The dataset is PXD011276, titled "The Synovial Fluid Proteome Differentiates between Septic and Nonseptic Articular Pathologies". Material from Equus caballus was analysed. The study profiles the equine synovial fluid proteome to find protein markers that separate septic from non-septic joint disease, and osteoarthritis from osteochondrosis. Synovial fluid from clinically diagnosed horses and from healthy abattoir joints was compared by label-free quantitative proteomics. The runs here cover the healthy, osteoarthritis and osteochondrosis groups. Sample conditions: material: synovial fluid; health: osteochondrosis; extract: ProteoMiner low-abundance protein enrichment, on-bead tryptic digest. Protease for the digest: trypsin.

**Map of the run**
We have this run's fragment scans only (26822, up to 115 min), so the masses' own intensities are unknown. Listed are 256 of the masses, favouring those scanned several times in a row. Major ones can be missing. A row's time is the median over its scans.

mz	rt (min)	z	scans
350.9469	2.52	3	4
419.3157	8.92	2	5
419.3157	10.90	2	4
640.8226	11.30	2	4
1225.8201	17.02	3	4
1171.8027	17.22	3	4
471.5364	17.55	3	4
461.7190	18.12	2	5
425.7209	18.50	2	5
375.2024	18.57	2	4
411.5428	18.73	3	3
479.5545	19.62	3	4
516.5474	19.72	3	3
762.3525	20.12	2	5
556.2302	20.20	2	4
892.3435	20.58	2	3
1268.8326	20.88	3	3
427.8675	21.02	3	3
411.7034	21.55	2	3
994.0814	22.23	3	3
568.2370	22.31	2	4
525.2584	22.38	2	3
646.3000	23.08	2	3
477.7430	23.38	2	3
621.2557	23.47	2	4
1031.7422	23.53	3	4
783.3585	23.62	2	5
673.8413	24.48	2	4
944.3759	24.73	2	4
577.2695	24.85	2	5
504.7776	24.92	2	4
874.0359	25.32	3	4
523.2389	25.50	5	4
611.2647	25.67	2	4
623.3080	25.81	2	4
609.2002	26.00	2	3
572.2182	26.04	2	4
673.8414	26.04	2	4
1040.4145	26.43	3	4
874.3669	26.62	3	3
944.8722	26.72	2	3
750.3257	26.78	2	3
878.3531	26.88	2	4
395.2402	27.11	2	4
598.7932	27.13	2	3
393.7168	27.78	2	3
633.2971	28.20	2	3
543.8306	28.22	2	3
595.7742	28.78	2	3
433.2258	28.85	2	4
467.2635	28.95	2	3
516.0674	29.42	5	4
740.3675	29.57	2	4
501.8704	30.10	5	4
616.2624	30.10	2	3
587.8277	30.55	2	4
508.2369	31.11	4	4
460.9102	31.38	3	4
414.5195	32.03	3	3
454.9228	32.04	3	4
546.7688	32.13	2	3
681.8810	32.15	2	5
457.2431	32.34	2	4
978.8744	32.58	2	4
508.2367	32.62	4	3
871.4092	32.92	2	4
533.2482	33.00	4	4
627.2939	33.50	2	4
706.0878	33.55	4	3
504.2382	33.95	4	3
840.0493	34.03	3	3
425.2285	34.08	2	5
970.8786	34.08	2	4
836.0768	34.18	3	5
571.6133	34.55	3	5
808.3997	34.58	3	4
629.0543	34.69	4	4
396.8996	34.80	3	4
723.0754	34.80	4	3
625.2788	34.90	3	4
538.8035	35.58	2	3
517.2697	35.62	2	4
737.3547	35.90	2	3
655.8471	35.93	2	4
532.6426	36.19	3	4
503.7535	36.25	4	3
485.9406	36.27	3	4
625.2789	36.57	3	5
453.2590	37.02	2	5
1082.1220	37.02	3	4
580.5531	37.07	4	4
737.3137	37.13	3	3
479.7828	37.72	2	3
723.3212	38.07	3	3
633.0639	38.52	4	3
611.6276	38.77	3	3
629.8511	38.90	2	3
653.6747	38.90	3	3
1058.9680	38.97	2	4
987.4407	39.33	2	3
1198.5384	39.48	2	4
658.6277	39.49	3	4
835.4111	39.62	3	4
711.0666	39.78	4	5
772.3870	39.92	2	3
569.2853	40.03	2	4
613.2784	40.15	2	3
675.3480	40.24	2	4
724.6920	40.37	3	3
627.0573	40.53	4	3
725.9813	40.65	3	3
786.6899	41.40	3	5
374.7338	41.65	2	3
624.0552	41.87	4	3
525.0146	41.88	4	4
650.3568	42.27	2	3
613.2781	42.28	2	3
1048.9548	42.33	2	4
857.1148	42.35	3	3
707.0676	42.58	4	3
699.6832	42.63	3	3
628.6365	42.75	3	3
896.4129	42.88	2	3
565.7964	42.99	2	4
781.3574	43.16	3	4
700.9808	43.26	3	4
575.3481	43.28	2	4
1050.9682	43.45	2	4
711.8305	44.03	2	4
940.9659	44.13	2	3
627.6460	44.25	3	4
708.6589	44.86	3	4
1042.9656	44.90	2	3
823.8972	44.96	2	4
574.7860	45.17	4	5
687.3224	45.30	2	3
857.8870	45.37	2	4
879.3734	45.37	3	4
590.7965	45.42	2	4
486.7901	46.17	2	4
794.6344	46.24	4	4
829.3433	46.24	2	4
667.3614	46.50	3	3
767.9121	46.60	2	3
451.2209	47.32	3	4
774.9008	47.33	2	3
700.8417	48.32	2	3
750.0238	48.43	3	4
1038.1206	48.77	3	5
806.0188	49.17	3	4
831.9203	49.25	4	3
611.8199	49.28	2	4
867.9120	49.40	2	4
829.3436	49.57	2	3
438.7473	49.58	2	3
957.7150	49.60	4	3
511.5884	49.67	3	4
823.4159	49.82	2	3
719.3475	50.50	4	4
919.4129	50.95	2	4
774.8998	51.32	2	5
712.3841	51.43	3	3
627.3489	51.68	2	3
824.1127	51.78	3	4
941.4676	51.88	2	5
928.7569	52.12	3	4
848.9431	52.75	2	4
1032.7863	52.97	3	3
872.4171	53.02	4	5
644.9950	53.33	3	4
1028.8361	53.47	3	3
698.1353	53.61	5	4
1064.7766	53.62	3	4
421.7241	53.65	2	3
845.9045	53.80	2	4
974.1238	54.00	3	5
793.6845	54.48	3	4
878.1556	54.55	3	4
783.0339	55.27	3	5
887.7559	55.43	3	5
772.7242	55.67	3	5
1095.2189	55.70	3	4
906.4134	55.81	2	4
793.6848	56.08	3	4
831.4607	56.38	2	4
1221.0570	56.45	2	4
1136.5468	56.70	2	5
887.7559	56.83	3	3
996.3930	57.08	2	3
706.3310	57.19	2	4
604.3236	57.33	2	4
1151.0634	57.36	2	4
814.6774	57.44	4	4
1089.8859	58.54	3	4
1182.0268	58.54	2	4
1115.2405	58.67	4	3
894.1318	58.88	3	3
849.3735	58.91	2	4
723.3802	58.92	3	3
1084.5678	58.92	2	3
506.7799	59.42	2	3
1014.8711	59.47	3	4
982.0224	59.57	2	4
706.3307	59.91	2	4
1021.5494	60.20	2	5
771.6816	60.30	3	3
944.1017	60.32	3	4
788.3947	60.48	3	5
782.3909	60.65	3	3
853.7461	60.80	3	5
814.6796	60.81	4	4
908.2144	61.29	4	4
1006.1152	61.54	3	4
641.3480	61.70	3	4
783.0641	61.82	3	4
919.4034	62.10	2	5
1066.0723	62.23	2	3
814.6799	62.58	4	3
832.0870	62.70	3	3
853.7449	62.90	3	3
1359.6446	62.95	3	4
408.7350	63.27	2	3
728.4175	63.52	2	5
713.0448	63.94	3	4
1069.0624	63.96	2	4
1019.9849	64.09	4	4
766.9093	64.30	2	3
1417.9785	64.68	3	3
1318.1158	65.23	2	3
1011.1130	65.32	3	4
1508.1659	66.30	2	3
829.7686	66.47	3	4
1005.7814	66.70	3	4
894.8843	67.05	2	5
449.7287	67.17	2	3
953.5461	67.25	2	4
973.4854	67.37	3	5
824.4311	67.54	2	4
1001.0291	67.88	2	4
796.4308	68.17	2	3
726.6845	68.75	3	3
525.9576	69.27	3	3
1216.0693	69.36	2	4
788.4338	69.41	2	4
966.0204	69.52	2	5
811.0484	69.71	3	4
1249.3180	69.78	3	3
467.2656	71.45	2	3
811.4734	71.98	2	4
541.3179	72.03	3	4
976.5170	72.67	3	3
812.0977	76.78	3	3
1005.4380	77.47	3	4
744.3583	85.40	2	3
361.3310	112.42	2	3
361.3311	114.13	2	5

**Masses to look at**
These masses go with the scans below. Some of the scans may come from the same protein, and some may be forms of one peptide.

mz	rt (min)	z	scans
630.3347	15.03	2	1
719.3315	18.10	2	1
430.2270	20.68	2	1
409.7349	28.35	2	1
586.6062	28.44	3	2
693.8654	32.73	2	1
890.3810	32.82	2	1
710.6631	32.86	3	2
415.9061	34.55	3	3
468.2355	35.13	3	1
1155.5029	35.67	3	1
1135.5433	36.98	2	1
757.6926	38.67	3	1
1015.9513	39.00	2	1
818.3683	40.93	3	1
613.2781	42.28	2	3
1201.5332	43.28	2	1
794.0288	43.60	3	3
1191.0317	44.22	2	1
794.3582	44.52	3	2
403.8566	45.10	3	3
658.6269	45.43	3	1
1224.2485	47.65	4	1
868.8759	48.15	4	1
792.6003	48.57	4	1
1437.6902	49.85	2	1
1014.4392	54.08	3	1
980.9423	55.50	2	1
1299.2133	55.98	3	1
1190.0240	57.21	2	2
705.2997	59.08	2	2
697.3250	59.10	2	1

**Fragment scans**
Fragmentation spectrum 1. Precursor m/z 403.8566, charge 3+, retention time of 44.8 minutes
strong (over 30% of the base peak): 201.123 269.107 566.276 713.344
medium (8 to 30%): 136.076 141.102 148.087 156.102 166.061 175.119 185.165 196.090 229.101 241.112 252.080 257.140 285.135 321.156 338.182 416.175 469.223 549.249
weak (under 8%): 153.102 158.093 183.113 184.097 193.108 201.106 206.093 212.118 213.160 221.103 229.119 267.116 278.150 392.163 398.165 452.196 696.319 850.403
What it could be:
#1 N(+0.98)IMHFPMYR (confidence 95%)
Interpreted peaks:
- y1 +R, 175.119
- y2 +Y, 338.182
- y3 +M, 469.223
- y4 +P, 566.276
- y5 +F, 713.344
- y6 +H, 850.403
- b2 +N(+0.98)I, 229.119
- y1-NH3, 158.093
- y2-NH3, 321.156
- y3-NH3, 452.196
- y4-NH3, 549.249
- y5-NH3, 696.319
- a2, 201.123
- PM-CO internal, 201.106
- PM internal, 229.101
- MH-CO internal, 241.112
- HF-CO internal, 257.140
- MH internal, 269.107
- HF internal, 285.135
- PMY internal, 392.163
- MHF internal, 416.175
- imm. Y, 136.076

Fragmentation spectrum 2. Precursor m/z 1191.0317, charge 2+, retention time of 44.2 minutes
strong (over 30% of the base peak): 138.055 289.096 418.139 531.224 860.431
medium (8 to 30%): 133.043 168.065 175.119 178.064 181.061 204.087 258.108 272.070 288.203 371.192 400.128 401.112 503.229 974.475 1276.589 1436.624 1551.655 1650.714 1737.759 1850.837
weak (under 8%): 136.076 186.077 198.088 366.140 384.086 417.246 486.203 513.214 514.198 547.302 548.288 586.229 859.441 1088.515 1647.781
What it could be:
#1 C(+57.02)QEILSVDC(+57.02)STNNPSQMQ(+0.98)LR (confidence 95%)
Interpreted peaks:
- y1 +R, 175.119
- y2 +L, 288.203
- y3 +Q(+0.98), 417.246
- y4 +M, 548.288
- y7 +PSQ, 860.431
- y8 +N, 974.475
- y9 +N, 1088.515
- y11 +ST, 1276.589
- y12 +C(+57.02), 1436.624
- y13 +D, 1551.655
- y14 +V, 1650.714
- y15 +S, 1737.759
- y16 +L, 1850.837
- b2 +C(+57.02)Q, 289.096
- b3 +E, 418.139
- b4 +I, 531.224
- b2-NH3, 272.070
- b3-H2O, 400.128
- b3-NH3, 401.112
- b4-H2O, 513.214
- b4-NH3, 514.198
- a1, 133.043
- a4, 503.229
- QE internal, 258.108
- QEI internal, 371.192

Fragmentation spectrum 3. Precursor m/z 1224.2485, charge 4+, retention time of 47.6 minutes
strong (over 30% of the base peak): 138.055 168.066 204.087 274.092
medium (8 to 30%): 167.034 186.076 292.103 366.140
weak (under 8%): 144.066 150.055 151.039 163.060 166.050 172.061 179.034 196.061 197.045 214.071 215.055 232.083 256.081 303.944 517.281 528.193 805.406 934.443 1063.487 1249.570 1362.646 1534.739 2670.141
What it could be: no confident match

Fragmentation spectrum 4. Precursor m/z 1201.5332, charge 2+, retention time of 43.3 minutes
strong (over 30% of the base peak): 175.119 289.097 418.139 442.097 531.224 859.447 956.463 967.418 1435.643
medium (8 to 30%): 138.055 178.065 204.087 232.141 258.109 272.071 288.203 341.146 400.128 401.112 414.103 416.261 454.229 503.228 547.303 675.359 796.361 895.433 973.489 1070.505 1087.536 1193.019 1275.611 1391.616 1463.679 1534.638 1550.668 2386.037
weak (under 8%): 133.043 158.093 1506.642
What it could be: unassigned

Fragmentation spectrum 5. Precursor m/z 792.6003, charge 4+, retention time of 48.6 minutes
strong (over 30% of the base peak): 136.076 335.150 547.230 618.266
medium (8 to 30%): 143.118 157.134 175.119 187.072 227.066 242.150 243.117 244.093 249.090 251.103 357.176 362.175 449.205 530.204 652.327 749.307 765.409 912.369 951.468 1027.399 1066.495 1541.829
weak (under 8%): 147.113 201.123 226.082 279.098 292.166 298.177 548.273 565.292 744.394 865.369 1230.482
What it could be:
#1 KLC(+57.02)ADEEC(+57.02)SHPISMAVALQDYMAPDC(+57.02)R (confidence 90%)
Interpreted peaks:
- y1 +R, 175.119
- y2 +C(+57.02), 335.150
- y4 +PD, 547.230
- y5 +A, 618.266
- y6 +M, 749.307
- y7 +Y, 912.369
- y8 +D, 1027.399
- b10, 1230.482
- b15(2+), 865.369
- y4-NH3, 530.204
- AD internal, 187.072
- IS internal, 201.123
- LQ internal, 242.150
- QD internal, 244.093
- DY-CO internal, 251.103
- DY internal, 279.098
- PIS internal, 298.177
- LQD internal, 357.176
- imm. Y, 136.076

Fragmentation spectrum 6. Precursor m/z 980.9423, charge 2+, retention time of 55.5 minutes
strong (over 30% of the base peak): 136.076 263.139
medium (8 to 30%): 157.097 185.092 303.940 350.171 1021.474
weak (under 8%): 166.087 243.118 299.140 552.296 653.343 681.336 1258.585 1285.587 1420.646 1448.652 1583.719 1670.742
What it could be:
#1 FFTREPQDTYYYSPF (confidence 99%)
Interpreted peaks:
- y1 +F, 166.087
- y2 +P, 263.139
- y3 +S, 350.171
- b4, 552.296
- b5 +E, 681.336
- b8 +PQD, 1021.474
- b10 +TY, 1285.587
- b11 +Y, 1448.652
- a5, 653.343
- a11, 1420.646
- SP-CO internal, 157.097
- SP internal, 185.092
- imm. Y, 136.076

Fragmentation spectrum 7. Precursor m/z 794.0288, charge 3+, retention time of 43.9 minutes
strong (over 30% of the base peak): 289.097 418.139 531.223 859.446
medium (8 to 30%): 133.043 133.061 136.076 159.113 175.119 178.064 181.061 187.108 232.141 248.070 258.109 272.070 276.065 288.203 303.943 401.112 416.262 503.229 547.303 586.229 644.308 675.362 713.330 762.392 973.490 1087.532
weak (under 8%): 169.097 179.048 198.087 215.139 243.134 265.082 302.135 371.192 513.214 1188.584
Compared with scan 2, the neutral mass is about 0.98 Da lighter. The peaks in common include that scan's b2, b3, b4, y1 and y2. Shifted by that mass: scan 2's y3 to 416.262, y4 to 547.303, y7 to 859.446, y8 to 973.490, y9 to 1087.532.
What it could be:
#1 C(+57.02)QEILSVDC(+57.02)STNNPSQMQLR (confidence 99%)
Interpreted peaks:
- y1 +R, 175.119
- y2 +L, 288.203
- y3 +Q, 416.262
- y4 +M, 547.303
- y5 +Q, 675.362
- y6 +S, 762.392
- y7 +P, 859.446
- y8 +N, 973.490
- y9 +N, 1087.532
- y10 +T, 1188.584
- b2 +C(+57.02)Q, 289.097
- b3 +E, 418.139
- b4 +I, 531.223
- b5 +L, 644.308
- b2-NH3, 272.070
- b3-NH3, 401.112
- b4-H2O, 513.214
- b6-H2O, 713.330
- a1, 133.043
- a4, 503.229
- SV-CO internal, 159.113
- SV-H2O internal, 169.097
- SV internal, 187.108
- EI-CO internal, 215.139
- EI internal, 243.134
- C(+57.02)S internal, 248.070
- QE internal, 258.109
- DC(+57.02) internal, 276.065
- SVD internal, 302.135
- QEI internal, 371.192

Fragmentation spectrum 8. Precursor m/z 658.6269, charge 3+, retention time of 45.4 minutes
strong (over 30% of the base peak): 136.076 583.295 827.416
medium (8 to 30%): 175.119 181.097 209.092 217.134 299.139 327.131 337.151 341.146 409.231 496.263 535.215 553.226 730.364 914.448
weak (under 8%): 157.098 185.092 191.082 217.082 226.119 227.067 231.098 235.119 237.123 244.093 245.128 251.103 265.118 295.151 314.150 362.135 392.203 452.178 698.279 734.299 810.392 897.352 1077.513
What it could be:
#1 EPQDTYYYSPFSSPHR (confidence 99%)
Interpreted peaks:
- y1 +R, 175.119
- y3 +PH, 409.231
- y4 +S, 496.263
- y5 +S, 583.295
- y6 +F, 730.364
- y7 +P, 827.416
- y8 +S, 914.448
- y9 +Y, 1077.513
- b6, 734.299
- y2-NH3, 295.151
- y3-NH3, 392.203
- y7-NH3, 810.392
- b2-H2O, 209.092
- b3-H2O, 337.151
- b4-H2O, 452.178
- b5-H2O, 553.226
- SP-CO internal, 157.098
- SP internal, 185.092
- DT internal, 217.082
- PF-CO internal, 217.134
- PQ internal, 226.119
- PH internal, 235.119
- TY-CO internal, 237.123
- QD internal, 244.093
- PF internal, 245.128
- YS internal, 251.103
- TY internal, 265.118
- YY-CO internal, 299.139
- YY internal, 327.131
- PQD internal, 341.146
- imm. Y, 136.076

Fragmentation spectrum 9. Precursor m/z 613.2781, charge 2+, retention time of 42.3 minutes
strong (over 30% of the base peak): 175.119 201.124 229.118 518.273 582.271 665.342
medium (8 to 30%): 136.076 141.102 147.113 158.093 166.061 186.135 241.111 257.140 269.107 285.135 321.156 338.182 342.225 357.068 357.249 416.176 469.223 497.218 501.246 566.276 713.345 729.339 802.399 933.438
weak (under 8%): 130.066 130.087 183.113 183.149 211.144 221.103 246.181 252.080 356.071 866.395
Relative to scan 1, this peptide measures about 15.99 Da heavier. Recurring here: that scan's b2, y1, y2 and y3. Shifted by that mass: scan 1's y4 to 582.271, y5 to 729.339, y6 to 866.395.
What it could be:
#1 N(+0.98)IMHFP(+15.99)MYR (confidence 80%)
#2 N(+0.98)IMHFPM(+15.99)YR (confidence 20%)
Too few site-determining ions to place the modification firmly.
Interpreted peaks, assuming the first:
- y1 +R, 175.119
- y2 +Y, 338.182
- y3 +M, 469.223
- y4 +P(+15.99), 582.271
- y5 +F, 729.339
- y6 +H, 866.395
- b2 +N(+0.98)I, 229.118
- b4 +MH, 497.218
- y1-NH3, 158.093
- y2-NH3, 321.156
- a2, 201.124
- MH-CO internal, 241.111
- HF-CO internal, 257.140
- MH internal, 269.107
- HF internal, 285.135
- MHF internal, 416.176
- imm. Y, 136.076

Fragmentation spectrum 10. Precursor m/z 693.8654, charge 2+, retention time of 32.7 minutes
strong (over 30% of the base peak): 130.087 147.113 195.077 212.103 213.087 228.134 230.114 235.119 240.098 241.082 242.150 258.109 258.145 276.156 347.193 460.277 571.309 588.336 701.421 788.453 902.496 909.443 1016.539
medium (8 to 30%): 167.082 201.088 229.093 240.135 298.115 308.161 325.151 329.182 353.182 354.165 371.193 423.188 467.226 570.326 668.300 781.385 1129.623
What it could be:
#1 QELNNSLQLAEK (confidence 99%)
Interpreted peaks:
- y1 +K, 147.113
- y2 +E, 276.156
- y3 +A, 347.193
- y4 +L, 460.277
- y5 +Q, 588.336
- y6 +L, 701.421
- y7 +S, 788.453
- y8 +N, 902.496
- y9 +N, 1016.539
- y10 +L, 1129.623
- b2 +QE, 258.109
- b3 +L, 371.193
- y1-NH3, 130.087
- y2-H2O, 258.145
- y3-H2O, 329.182
- y5-H2O, 570.326
- y5-NH3, 571.309
- b2-H2O, 240.098
- b2-NH3, 241.082
- b3-H2O, 353.182
- b3-NH3, 354.165
- b4-H2O, 467.226
- b6-H2O, 668.300
- b7-H2O, 781.385
- b8-H2O, 909.443
- a2, 230.114
- AE internal, 201.088
- LN internal, 228.134
- NN internal, 229.093
- LQ internal, 242.150

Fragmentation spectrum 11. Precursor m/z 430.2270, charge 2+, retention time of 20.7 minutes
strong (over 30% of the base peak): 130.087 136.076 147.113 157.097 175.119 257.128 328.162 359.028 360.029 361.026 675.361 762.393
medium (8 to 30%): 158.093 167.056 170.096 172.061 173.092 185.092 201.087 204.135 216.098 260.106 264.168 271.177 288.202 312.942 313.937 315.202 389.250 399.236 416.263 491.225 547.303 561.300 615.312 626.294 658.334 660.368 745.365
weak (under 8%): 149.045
Compared with scan 7, this peptide measures about 1520.63 Da lighter. The peaks in common include scan 7's y1, y2, y3, y4, y5 and y6.
What it could be:
#1 PSQMQLR (confidence 99%)
Interpreted peaks:
- y1 +R, 175.119
- y2 +L, 288.202
- y3 +Q, 416.263
- y4 +M, 547.303
- y5 +Q, 675.361
- y6 +S, 762.393
- b2 +PS, 185.092
- y1-NH3, 158.093
- y2-NH3, 271.177
- y3-NH3, 399.236
- y5-NH3, 658.334
- y6-NH3, 745.365
- a2, 157.097

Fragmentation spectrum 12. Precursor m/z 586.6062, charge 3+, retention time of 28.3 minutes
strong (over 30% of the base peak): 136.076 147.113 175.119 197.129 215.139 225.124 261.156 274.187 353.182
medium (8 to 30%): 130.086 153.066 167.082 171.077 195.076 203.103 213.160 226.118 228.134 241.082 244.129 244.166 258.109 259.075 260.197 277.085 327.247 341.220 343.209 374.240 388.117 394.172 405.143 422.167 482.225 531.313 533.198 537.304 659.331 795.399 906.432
What it could be:
#1 ELQEM(+15.99)STQGSNYINK (confidence 90%)
Interpreted peaks:
- y1 +K, 147.113
- y2 +N, 261.156
- y3 +I, 374.240
- y4 +Y, 537.304
- y7 +GSN, 795.399
- y1-NH3, 130.086
- y2-NH3, 244.129
- y8-NH3, 906.432
- b2-H2O, 225.124
- b3-H2O, 353.182
- b4-H2O, 482.225
- a2, 215.139
- IN internal, 228.134
- QE internal, 258.109
- EM(+15.99)-H2O internal, 259.075
- EM(+15.99) internal, 277.085
- QEM(+15.99) internal, 405.143
- GSNY internal, 422.167
- imm. Y, 136.076

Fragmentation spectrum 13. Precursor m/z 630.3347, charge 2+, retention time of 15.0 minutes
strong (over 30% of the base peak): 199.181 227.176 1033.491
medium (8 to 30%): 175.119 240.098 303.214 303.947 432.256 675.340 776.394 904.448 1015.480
What it could be:
#1 LIEQTNEERK (confidence 99%)
Interpreted peaks:
- y2 +RK, 303.214
- y3 +E, 432.256
- y5 +NE, 675.340
- y6 +T, 776.394
- y7 +Q, 904.448
- y8 +E, 1033.491
- b2 +LI, 227.176
- y8-H2O, 1015.480
- a2, 199.181

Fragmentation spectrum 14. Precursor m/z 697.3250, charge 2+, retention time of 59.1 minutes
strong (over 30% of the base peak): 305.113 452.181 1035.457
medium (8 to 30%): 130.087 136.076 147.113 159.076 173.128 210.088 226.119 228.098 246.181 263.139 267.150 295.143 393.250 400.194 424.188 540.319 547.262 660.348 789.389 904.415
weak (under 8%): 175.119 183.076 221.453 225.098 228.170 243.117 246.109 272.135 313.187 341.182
What it could be:
#1 ASSIMDELFQD(-18.01)R (confidence 90%)
Interpreted peaks:
- y1 +R, 175.119
- y2 +D(-18.01), 272.135
- y3 +Q, 400.194
- y4 +F, 547.262
- y5 +L, 660.348
- y6 +E, 789.389
- y7 +D, 904.415
- y8 +M, 1035.457
- b2 +AS, 159.076
- b3 +S, 246.109
- b3-H2O, 228.098
- b4-H2O, 341.182

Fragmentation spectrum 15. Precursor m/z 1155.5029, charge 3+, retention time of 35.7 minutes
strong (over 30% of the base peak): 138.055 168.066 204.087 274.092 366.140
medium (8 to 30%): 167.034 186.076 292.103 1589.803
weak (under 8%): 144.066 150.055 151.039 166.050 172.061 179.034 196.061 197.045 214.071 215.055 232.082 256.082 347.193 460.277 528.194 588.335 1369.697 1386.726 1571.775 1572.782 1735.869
What it could be:
#1 QELNNSLQLAEK, glycosylated (about 2077 Da of glycan, composition uncertain), taking the precursor as the M+1 isotope peak (confidence 90%)
Interpreted peaks:
- y3 +AEK, 347.193
- y4 +L, 460.277
- y5 +Q, 588.335
- oxonium HexNAc fragment, 138.055
- oxonium HexNAc fragment, 144.066
- oxonium HexNAc-2H2O, 168.066
- oxonium HexNAc-H2O, 186.076
- oxonium HexNAc, 204.087
- oxonium HexHexNAc, 366.140
- oxonium Hex2HexNAc, 528.194
- Y0, 1386.726
- Y1, 1589.803
- Y1+Fuc, 1735.869

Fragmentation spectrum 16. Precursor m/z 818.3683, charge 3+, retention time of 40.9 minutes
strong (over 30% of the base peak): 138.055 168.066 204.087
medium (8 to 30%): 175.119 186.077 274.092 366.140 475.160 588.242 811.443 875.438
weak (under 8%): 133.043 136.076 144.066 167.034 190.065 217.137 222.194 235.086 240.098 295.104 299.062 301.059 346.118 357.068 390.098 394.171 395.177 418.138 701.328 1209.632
What it could be:
#1 (+57.02)-C(+57.02)QEILSVDC(+57.02)STNNPSQM(+15.99)QLR (confidence 35%)
Interpreted peaks:
- y1 +R, 175.119
- y7, 875.438
- b2 +(+57.02)-C(+57.02)Q, 346.118
- b3 +E, 475.160
- b4 +I, 588.242
- b5 +L, 701.328
- y7-CH4SO, 811.443
- a1, 190.065
- imm. C(cam), 133.043

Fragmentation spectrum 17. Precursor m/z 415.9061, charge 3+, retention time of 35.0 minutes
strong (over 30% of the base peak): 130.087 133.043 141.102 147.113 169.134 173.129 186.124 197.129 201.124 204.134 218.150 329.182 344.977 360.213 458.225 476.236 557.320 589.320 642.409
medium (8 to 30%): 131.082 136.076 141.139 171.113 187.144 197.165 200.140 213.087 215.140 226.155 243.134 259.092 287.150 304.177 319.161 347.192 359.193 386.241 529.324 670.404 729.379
What it could be:
#1 (+57.02)-KSLLGTLEEAK (confidence 65%)
#2 K(+57.02)SLLGTLEEAK (confidence 20%)
Too few site-determining ions to place the modification firmly.
Interpreted peaks, assuming the first:
- y1 +K, 147.113
- y2 +A, 218.150
- y3 +E, 347.192
- y4 +E, 476.236
- y5 +L, 589.320
- b1 +(+57.02)-K, 186.124
- b3 +SL, 386.241
- y1-NH3, 130.087
- y2-H2O, 200.140
- y2-NH3, 201.124
- y3-H2O, 329.182
- y4-H2O, 458.225
- y7-H2O, 729.379

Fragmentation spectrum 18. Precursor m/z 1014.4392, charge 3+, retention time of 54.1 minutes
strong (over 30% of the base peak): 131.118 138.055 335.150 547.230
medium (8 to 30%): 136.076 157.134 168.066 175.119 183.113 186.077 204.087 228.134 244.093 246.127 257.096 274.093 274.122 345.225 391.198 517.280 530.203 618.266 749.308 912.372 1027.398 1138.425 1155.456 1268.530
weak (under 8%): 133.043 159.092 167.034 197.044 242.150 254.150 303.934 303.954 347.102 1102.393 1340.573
What it could be:
#1 LC(+57.02)ADEEC(+57.02)SHPISMAVALQDYMAPDC(+57.02)R picked at isotope +2 (confidence 90%)
Interpreted peaks:
- y1 +R, 175.119
- y2 +C(+57.02), 335.150
- y4 +PD, 547.230
- y5 +A, 618.266
- y6 +M, 749.308
- y7 +Y, 912.372
- y8 +D, 1027.398
- y9 +Q, 1155.456
- y10 +L, 1268.530
- b2 +LC(+57.02), 274.122
- b9, 1102.393
- y4-NH3, 530.203
- y9-NH3, 1138.425
- a2, 246.127
- LQ internal, 242.150
- QD internal, 244.093
- C(+57.02)AD internal, 347.102
- imm. C(cam), 133.043
- imm. Y, 136.076

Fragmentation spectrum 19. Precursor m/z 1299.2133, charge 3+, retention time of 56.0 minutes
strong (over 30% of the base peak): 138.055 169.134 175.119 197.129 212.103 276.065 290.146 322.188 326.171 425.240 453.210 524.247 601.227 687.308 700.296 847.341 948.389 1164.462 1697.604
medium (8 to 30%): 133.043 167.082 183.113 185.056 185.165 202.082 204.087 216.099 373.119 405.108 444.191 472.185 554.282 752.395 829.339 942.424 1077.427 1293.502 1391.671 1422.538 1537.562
What it could be:
#1 C(+57.02)DPVEVELDNQVVTASQSNIC(+57.02)DEESETC(+57.02)YAYDR (confidence 99%)
Interpreted peaks:
- y1 +R, 175.119
- y2 +D, 290.146
- y3 +Y, 453.210
- y4 +A, 524.247
- y5 +Y, 687.308
- y6 +C(+57.02), 847.341
- y7 +T, 948.389
- y8 +E, 1077.427
- y9 +S, 1164.462
- y10 +E, 1293.502
- y11 +E, 1422.538
- y12 +D, 1537.562
- y13 +C(+57.02), 1697.604
- b2 +C(+57.02)D, 276.065
- b3 +P, 373.119
- b4 +V, 472.185
- b5 +E, 601.227
- b6 +V, 700.296
- b7 +E, 829.339
- b8 +L, 942.424
- a1, 133.043
- a4, 444.191
- PV-CO internal, 169.134
- PV internal, 197.129
- SN internal, 202.082
- SQ internal, 216.099
- PVE internal, 326.171
- C(+57.02)DE internal, 405.108
- PVEV internal, 425.240
- PVEVE internal, 554.282

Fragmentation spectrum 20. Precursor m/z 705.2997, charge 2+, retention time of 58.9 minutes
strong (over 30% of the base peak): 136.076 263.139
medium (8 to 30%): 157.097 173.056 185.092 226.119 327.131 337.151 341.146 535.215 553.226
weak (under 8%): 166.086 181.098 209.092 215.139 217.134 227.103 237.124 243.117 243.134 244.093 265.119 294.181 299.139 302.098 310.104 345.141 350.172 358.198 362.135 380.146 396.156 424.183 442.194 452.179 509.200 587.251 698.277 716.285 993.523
Against scan 6, this peptide measures about 551.29 Da lighter. The peaks in common include scan 6's y1, y2 and y3.
What it could be:
#1 EPQDTYYYSPF (confidence 80%)
Interpreted peaks:
- y1 +F, 166.086
- y2 +P, 263.139
- y3 +S, 350.172
- b2 +EP, 227.103
- b2-H2O, 209.092
- b3-H2O, 337.151
- b4-H2O, 452.179
- b5-H2O, 553.226
- b6-H2O, 716.285
- SP-CO internal, 157.097
- SP internal, 185.092
- PQ internal, 226.119
- TY-CO internal, 237.124
- QD internal, 244.093
- TY internal, 265.119
- QDT-H2O internal, 327.131
- PQD internal, 341.146
- QDT internal, 345.141
- DTY-H2O internal, 362.135
- DTY internal, 380.146
- PQDT internal, 442.194
- imm. Y, 136.076

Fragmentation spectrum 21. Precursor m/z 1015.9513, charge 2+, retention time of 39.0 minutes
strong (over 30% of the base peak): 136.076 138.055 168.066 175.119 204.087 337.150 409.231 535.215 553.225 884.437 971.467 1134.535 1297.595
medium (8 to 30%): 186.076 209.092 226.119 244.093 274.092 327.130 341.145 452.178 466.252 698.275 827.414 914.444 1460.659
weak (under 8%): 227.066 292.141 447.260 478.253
What it could be:
#1 EPQDTYYYSPFSSPH(+57.02)R (confidence 35%)
Interpreted peaks:
- y1 +R, 175.119
- y3 +PH(+57.02), 466.252
- y7, 884.437
- y8 +S, 971.467
- y9 +Y, 1134.535
- y10 +Y, 1297.595
- y11 +Y, 1460.659
- b2-H2O, 209.092
- b3-H2O, 337.150
- b4-H2O, 452.178
- b5-H2O, 553.225
- PQ internal, 226.119
- QD internal, 244.093
- PH(+57.02) internal, 292.141
- PQD internal, 341.145
- imm. Y, 136.076

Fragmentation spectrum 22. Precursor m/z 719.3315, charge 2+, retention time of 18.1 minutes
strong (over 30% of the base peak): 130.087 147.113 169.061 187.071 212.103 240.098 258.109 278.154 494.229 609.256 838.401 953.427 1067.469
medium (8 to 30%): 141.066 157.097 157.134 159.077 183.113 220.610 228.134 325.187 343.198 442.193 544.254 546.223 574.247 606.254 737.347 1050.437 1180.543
What it could be:
#1 EGALNDTKDSEMK (confidence 99%)
Interpreted peaks:
- y1 +K, 147.113
- y2 +M, 278.154
- y4 +SE, 494.229
- y5 +D, 609.256
- y6 +K, 737.347
- y7 +T, 838.401
- y8 +D, 953.427
- y9 +N, 1067.469
- y10 +L, 1180.543
- b2 +EG, 187.071
- b3 +A, 258.109
- y1-NH3, 130.087
- y9-NH3, 1050.437
- b2-H2O, 169.061
- b3-H2O, 240.098
- a2, 159.077
- LN internal, 228.134

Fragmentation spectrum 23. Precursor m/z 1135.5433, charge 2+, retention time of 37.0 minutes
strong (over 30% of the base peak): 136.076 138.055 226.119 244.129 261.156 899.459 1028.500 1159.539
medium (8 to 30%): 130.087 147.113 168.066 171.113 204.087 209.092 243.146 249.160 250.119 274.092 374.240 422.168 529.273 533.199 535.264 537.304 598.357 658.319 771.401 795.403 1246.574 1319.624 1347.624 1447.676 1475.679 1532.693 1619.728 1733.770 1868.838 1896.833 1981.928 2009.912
Relative to scan 12, the neutral mass is about 512.28 Da heavier. The peaks in common include that scan's y1, y2, y3, y4 and y7.
What it could be:
#1 AVSDRELQEMSTQGSNYINK (confidence 99%)
Interpreted peaks:
- y1 +K, 147.113
- y2 +N, 261.156
- y3 +I, 374.240
- y4 +Y, 537.304
- y7 +GSN, 795.403
- b2 +AV, 171.113
- b5 +SDR, 529.273
- b6 +E, 658.319
- b7 +L, 771.401
- b8 +Q, 899.459
- b9 +E, 1028.500
- b10 +M, 1159.539
- b11 +S, 1246.574
- b12 +T, 1347.624
- b13 +Q, 1475.679
- b14 +G, 1532.693
- b15 +S, 1619.728
- b16 +N, 1733.770
- b17 +Y, 1896.833
- b18 +I, 2009.912
- y1-NH3, 130.087
- y2-H2O, 243.146
- y2-NH3, 244.129
- a12, 1319.624
- a13, 1447.676
- a17, 1868.838
- a18, 1981.928
- GSNY internal, 422.168
- imm. Y, 136.076

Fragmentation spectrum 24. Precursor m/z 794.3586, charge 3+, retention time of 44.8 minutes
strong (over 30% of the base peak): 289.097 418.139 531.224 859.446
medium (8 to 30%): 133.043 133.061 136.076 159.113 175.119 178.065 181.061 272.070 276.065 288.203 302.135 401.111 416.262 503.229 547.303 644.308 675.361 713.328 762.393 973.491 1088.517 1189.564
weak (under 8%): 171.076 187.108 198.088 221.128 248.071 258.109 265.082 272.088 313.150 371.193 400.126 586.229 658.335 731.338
The same neutral mass as scan 2, in a different charge state. A modification may sit on another residue here, which would move the fragments between the two sites. Recurring here: that scan's b2, b3, b4, y1, y2 and y9.
What it could be:
#1 C(+57.02)QEILSVDC(+57.02)STN(+0.98)NPSQMQLR (confidence 95%)
Interpreted peaks:
- y1 +R, 175.119
- y2 +L, 288.203
- y3 +Q, 416.262
- y4 +M, 547.303
- y5 +Q, 675.361
- y6 +S, 762.393
- y7 +P, 859.446
- y8 +N, 973.491
- y9 +N(+0.98), 1088.517
- y10 +T, 1189.564
- b2 +C(+57.02)Q, 289.097
- b3 +E, 418.139
- b4 +I, 531.224
- b5 +L, 644.308
- b6 +S, 731.338
- y5-NH3, 658.335
- b2-NH3, 272.070
- b3-H2O, 400.126
- b3-NH3, 401.111
- b6-H2O, 713.328
- a1, 133.043
- a4, 503.229
- SV-CO internal, 159.113
- SV internal, 187.108
- C(+57.02)S internal, 248.071
- QE internal, 258.109
- DC(+57.02) internal, 276.065
- SVD internal, 302.135
- PSQ internal, 313.150
- QEI internal, 371.193

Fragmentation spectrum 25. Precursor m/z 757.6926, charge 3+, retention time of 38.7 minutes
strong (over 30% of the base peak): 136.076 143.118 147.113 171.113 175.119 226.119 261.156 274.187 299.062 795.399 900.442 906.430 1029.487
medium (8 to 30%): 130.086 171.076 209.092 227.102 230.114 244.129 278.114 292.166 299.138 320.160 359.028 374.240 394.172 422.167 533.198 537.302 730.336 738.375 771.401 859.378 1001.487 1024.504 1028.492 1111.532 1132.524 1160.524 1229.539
Against scan 23, the neutral mass is about 0.98 Da heavier. Shared peaks include that scan's b2, b7, y1, y2, y3, y4 and y7. Moved by the same mass: scan 23's b8 to 900.442, b9 to 1029.487, b10 to 1160.524.
What it could be:
#1 AVSDRELQ(+0.98)EMSTQGSNYINK (confidence 99%)
Interpreted peaks:
- y1 +K, 147.113
- y2 +N, 261.156
- y3 +I, 374.240
- y4 +Y, 537.302
- y6 +SN, 738.375
- y7 +G, 795.399
- y9 +TQ, 1024.504
- y10 +S, 1111.532
- b2 +AV, 171.113
- b7, 771.401
- b8 +Q(+0.98), 900.442
- b9 +E, 1029.487
- b10 +M, 1160.524
- y1-NH3, 130.086
- y2-NH3, 244.129
- y8-NH3, 906.430
- b11-H2O, 1229.539
- a2, 143.118
- a9, 1001.487
- a10, 1132.524
- TQ internal, 230.114
- NY internal, 278.114
- GSNY internal, 422.167
- imm. Y, 136.076

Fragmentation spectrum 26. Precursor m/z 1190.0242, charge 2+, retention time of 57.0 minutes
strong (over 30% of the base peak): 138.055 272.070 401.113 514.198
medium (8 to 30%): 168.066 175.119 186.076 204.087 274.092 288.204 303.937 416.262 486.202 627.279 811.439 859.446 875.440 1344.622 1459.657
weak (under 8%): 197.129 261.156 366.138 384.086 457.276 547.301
What it could be:
#1 C(+57.02)Q(-17.03)EILSVDC(+57.02)STNNP(+15.99)SQMQLR (confidence 35%)
#2 C(+57.02)Q(-17.03)EILSVDC(+57.02)STNNPSQM(+15.99)QLR (confidence 5%)
Too few site-determining ions to place the modification firmly.
Interpreted peaks, assuming the first:
- y1 +R, 175.119
- y2 +L, 288.204
- y3 +Q, 416.262
- y4 +M, 547.301
- y7 +P(+15.99)SQ, 875.440
- b2 +C(+57.02)Q(-17.03), 272.070
- b3 +E, 401.113
- b4 +I, 514.198
- b5 +L, 627.279
- b3-NH3, 384.086
- a4, 486.202

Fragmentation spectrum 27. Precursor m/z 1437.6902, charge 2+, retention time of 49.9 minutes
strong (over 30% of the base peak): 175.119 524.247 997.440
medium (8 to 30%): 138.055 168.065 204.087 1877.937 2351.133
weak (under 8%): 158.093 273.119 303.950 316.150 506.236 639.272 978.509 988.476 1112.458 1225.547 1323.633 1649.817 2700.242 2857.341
What it could be:
#1 IDSLLENDRQQTHVLDVMQDSFDR (confidence 90%)
Interpreted peaks:
- y1 +R, 175.119
- y4 +SFD, 524.247
- y5 +D, 639.272
- y8 +VMQ, 997.440
- y9 +D, 1112.458
- y10 +L, 1225.547
- y22(2+), 1323.633
- b3 +IDS, 316.150
- b14, 1649.817
- b16 +LD, 1877.937
- b20, 2351.133
- b23 +SFD, 2700.242
- y1-NH3, 158.093
- y2-NH3, 273.119
- y4-H2O, 506.236

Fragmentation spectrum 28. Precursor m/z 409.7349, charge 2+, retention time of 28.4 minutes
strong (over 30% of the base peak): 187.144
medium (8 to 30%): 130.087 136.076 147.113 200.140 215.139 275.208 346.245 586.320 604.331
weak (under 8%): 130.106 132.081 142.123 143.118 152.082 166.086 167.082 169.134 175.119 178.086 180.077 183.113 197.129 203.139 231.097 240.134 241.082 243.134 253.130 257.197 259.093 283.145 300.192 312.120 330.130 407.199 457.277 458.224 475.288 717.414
What it could be:
#1 TLEEAKK (confidence 99%)
Interpreted peaks:
- y1 +K, 147.113
- y2 +K, 275.208
- y3 +A, 346.245
- y4 +E, 475.288
- y5 +E, 604.331
- y6 +L, 717.414
- b2 +TL, 215.139
- y1-NH3, 130.087
- y2-H2O, 257.197
- y4-H2O, 457.277
- y5-H2O, 586.320
- b2-H2O, 197.129
- a2, 187.144
- AK internal, 200.140
- EE-CO internal, 231.097
- EE-H2O internal, 241.082
- LE internal, 243.134
- EE internal, 259.093
- EEA-H2O internal, 312.120
- EEA internal, 330.130
- EEAK internal, 458.224

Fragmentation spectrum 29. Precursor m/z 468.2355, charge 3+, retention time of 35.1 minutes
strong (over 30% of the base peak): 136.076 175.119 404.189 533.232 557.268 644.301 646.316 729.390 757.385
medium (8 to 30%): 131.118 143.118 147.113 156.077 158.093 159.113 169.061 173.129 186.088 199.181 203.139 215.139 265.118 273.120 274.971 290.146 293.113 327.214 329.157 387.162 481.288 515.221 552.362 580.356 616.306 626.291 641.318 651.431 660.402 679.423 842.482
What it could be:
#1 GDRIDSLLENDR (confidence 99%)
Interpreted peaks:
- y1 +R, 175.119
- y2 +D, 290.146
- y3 +N, 404.189
- y4 +E, 533.232
- y5 +L, 646.316
- b3 +GDR, 329.157
- b5 +ID, 557.268
- b6 +S, 644.301
- b7 +L, 757.385
- y1-NH3, 158.093
- y2-NH3, 273.120
- y3-NH3, 387.162
- y4-H2O, 515.221
- b3-H2O(2+), 156.077
- b6-H2O, 626.291
- a6, 616.306
- a7, 729.390

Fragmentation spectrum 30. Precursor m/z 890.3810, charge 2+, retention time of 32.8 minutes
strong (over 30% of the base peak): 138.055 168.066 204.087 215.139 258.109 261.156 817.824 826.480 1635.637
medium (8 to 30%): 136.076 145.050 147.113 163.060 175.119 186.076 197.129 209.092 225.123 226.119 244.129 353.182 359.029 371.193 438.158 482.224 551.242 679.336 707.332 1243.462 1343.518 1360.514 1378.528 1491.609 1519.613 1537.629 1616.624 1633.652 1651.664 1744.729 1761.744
What it could be:
#1 ELQEMSTQGSNYINK + a calcium ion in place of two protons (+37.947 Da) (site open) (confidence 40%)
Interpreted peaks:
- y1 +K, 147.113
- y2 +N, 261.156
- y13, 1537.629
- b3 +ELQ, 371.193
- b11, 1243.462
- b13 +YI, 1519.613
- b14 +N, 1633.652
- y2-NH3, 244.129
- b2-H2O, 225.123
- b3-H2O, 353.182
- b14-NH3, 1616.624
- a2, 215.139
- a13, 1491.609
- imm. Y, 136.076

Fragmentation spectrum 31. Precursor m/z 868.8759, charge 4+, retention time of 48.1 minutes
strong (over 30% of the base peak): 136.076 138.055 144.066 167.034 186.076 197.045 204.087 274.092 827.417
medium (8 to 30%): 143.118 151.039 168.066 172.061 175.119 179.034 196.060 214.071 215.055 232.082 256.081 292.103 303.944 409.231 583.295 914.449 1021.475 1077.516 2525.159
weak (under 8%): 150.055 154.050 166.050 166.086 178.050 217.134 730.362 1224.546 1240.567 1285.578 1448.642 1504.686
What it could be:
#1 FFTREPQDTYYYSPFSSPHR and O-linked sugar of composition HexNAc1Hex1NeuAc2 (+947.323 Da), position not fixed by the fragments (confidence 90%)
Interpreted peaks:
- y1 +R, 175.119
- y3 +PH, 409.231
- y5 +SS, 583.295
- y6 +F, 730.362
- y7 +P, 827.417
- y8 +S, 914.449
- y9 +Y, 1077.516
- y10 +Y, 1240.567
- y12 +TY, 1504.686
- b8, 1021.475
- b10 +TY, 1285.578
- b11 +Y, 1448.642
- oxonium HexNAc fragment, 138.055
- oxonium HexNAc fragment, 144.066
- oxonium HexNAc-2H2O, 168.066
- oxonium HexNAc-H2O, 186.076
- oxonium HexNAc, 204.087
- oxonium NeuAc-H2O, 274.092
- oxonium NeuAc, 292.103
- Y0, 2525.159
- imm. Y, 136.076

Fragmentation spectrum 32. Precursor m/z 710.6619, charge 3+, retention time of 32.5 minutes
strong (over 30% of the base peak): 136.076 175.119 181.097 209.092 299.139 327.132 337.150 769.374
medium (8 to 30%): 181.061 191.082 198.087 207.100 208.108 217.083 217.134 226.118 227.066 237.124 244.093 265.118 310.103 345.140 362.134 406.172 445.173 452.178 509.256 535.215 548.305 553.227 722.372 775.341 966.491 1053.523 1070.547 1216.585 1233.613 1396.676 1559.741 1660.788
Relative to scan 8, this peptide measures about 156.11 Da heavier. The peaks in common include scan 8's y1. Shifted by that mass: scan 8's y8 to 1070.547 (y9 here), y9 to 1233.613 (y10 here).
What it could be:
#1 EPQDTYYYSPFSSPHRR (confidence 90%)
Interpreted peaks:
- y1 +R, 175.119
- y9, 1070.547
- y10 +Y, 1233.613
- y11 +Y, 1396.676
- y12 +Y, 1559.741
- y13 +T, 1660.788
- y4-NH3, 548.305
- y6-NH3, 722.372
- y8-NH3, 966.491
- y9-NH3, 1053.523
- y10-NH3, 1216.585
- b2-H2O, 209.092
- b3-H2O, 337.150
- b4-H2O, 452.178
- b5-H2O, 553.227
- DT internal, 217.083
- PQ internal, 226.118
- TY-CO internal, 237.124
- QD internal, 244.093
- TY internal, 265.118
- YY-CO internal, 299.139
- YY internal, 327.132
- QDT internal, 345.140
- imm. Y, 136.076

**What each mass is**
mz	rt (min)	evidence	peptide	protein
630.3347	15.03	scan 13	LIEQTNEERK	CLU
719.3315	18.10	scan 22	EGALNDTKDSEMK	CLU
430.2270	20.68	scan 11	PSQMQLR	CLU
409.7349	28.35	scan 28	TLEEAKK	CLU
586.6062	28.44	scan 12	ELQEM(+15.99)STQGSNYINK	CLU
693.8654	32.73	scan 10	QELNNSLQLAEK	CLU
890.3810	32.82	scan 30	ELQEMSTQGSNYINK with a calcium ion in place of two protons (+37.947 Da) (unlocalised) (only a guess)	CLU, if the peptide is right
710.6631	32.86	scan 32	EPQDTYYYSPFSSPHRR	CLU
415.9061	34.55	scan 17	(+57.02)-KSLLGTLEEAK (site uncertain)	CLU
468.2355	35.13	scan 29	GDRIDSLLENDR	CLU
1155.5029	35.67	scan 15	QELNNSLQLAEK with an N-glycan of about 2077 Da, composition not settled, taking the precursor as the M+1 isotope peak	CLU
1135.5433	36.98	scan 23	AVSDRELQEMSTQGSNYINK	CLU
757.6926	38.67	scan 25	AVSDRELQ(+0.98)EMSTQGSNYINK	CLU
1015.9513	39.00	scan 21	EPQDTYYYSPFSSPH(+57.02)R (only a guess)	CLU, if the peptide is right
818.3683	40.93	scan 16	(+57.02)-C(+57.02)QEILSVDC(+57.02)STNNPSQM(+15.99)QLR (only a guess)	CLU, if the peptide is right
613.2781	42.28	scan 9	N(+0.98)IMHFP(+15.99)MYR (site uncertain)	CLU
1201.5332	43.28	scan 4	unknown	-
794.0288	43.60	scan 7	C(+57.02)QEILSVDC(+57.02)STNNPSQMQLR	CLU
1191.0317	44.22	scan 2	C(+57.02)QEILSVDC(+57.02)STNNPSQMQ(+0.98)LR	CLU
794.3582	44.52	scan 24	C(+57.02)QEILSVDC(+57.02)STN(+0.98)NPSQMQLR	CLU
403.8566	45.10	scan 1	N(+0.98)IMHFPMYR	CLU
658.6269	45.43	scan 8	EPQDTYYYSPFSSPHR	CLU
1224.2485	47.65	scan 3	unknown	-
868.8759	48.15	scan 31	FFTREPQDTYYYSPFSSPHR + O-linked sugar of composition HexNAc1Hex1NeuAc2 (+947.323 Da) (site open)	CLU
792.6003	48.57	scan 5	KLC(+57.02)ADEEC(+57.02)SHPISMAVALQDYMAPDC(+57.02)R	Melanoma inhibitory activity protein (A9XTR2)
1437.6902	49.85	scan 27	IDSLLENDRQQTHVLDVMQDSFDR	CLU
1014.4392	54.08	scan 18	LC(+57.02)ADEEC(+57.02)SHPISMAVALQDYMAPDC(+57.02)R picked at isotope +2	Melanoma inhibitory activity protein (A9XTR2)
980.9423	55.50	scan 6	FFTREPQDTYYYSPF	CLU
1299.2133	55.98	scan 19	C(+57.02)DPVEVELDNQVVTASQSNIC(+57.02)DEESETC(+57.02)YAYDR	Joining chain of multimeric IgA and IgM (A0A9L0RV55)
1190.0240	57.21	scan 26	C(+57.02)Q(-17.03)EILSVDC(+57.02)STNNP(+15.99)SQMQLR (only a guess)	CLU, if the peptide is right
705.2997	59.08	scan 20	EPQDTYYYSPF (uncertain)	CLU, if the peptide is right
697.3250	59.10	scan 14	ASSIMDELFQD(-18.01)R	CLU

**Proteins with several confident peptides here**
- Scans 1, 2, 6, 7, 8, 9, 10, 11, 12, 13, 14, 15, 17, 22, 23, 24, 25, 27, 28, 29, 31 and 32: 17 peptides of Clusterin (CLU, Q29482). These scans cover residues 24-43, 58-78, 81-93, 155-214, 228-236 and 305-336 of its 449 residues. Scans 16, 20, 21, 26 and 30 may belong here too.
- Scans 5 and 18: 2 peptides of Melanoma inhibitory activity protein (A9XTR2). These scans cover residues 33-59 of its 130 residues.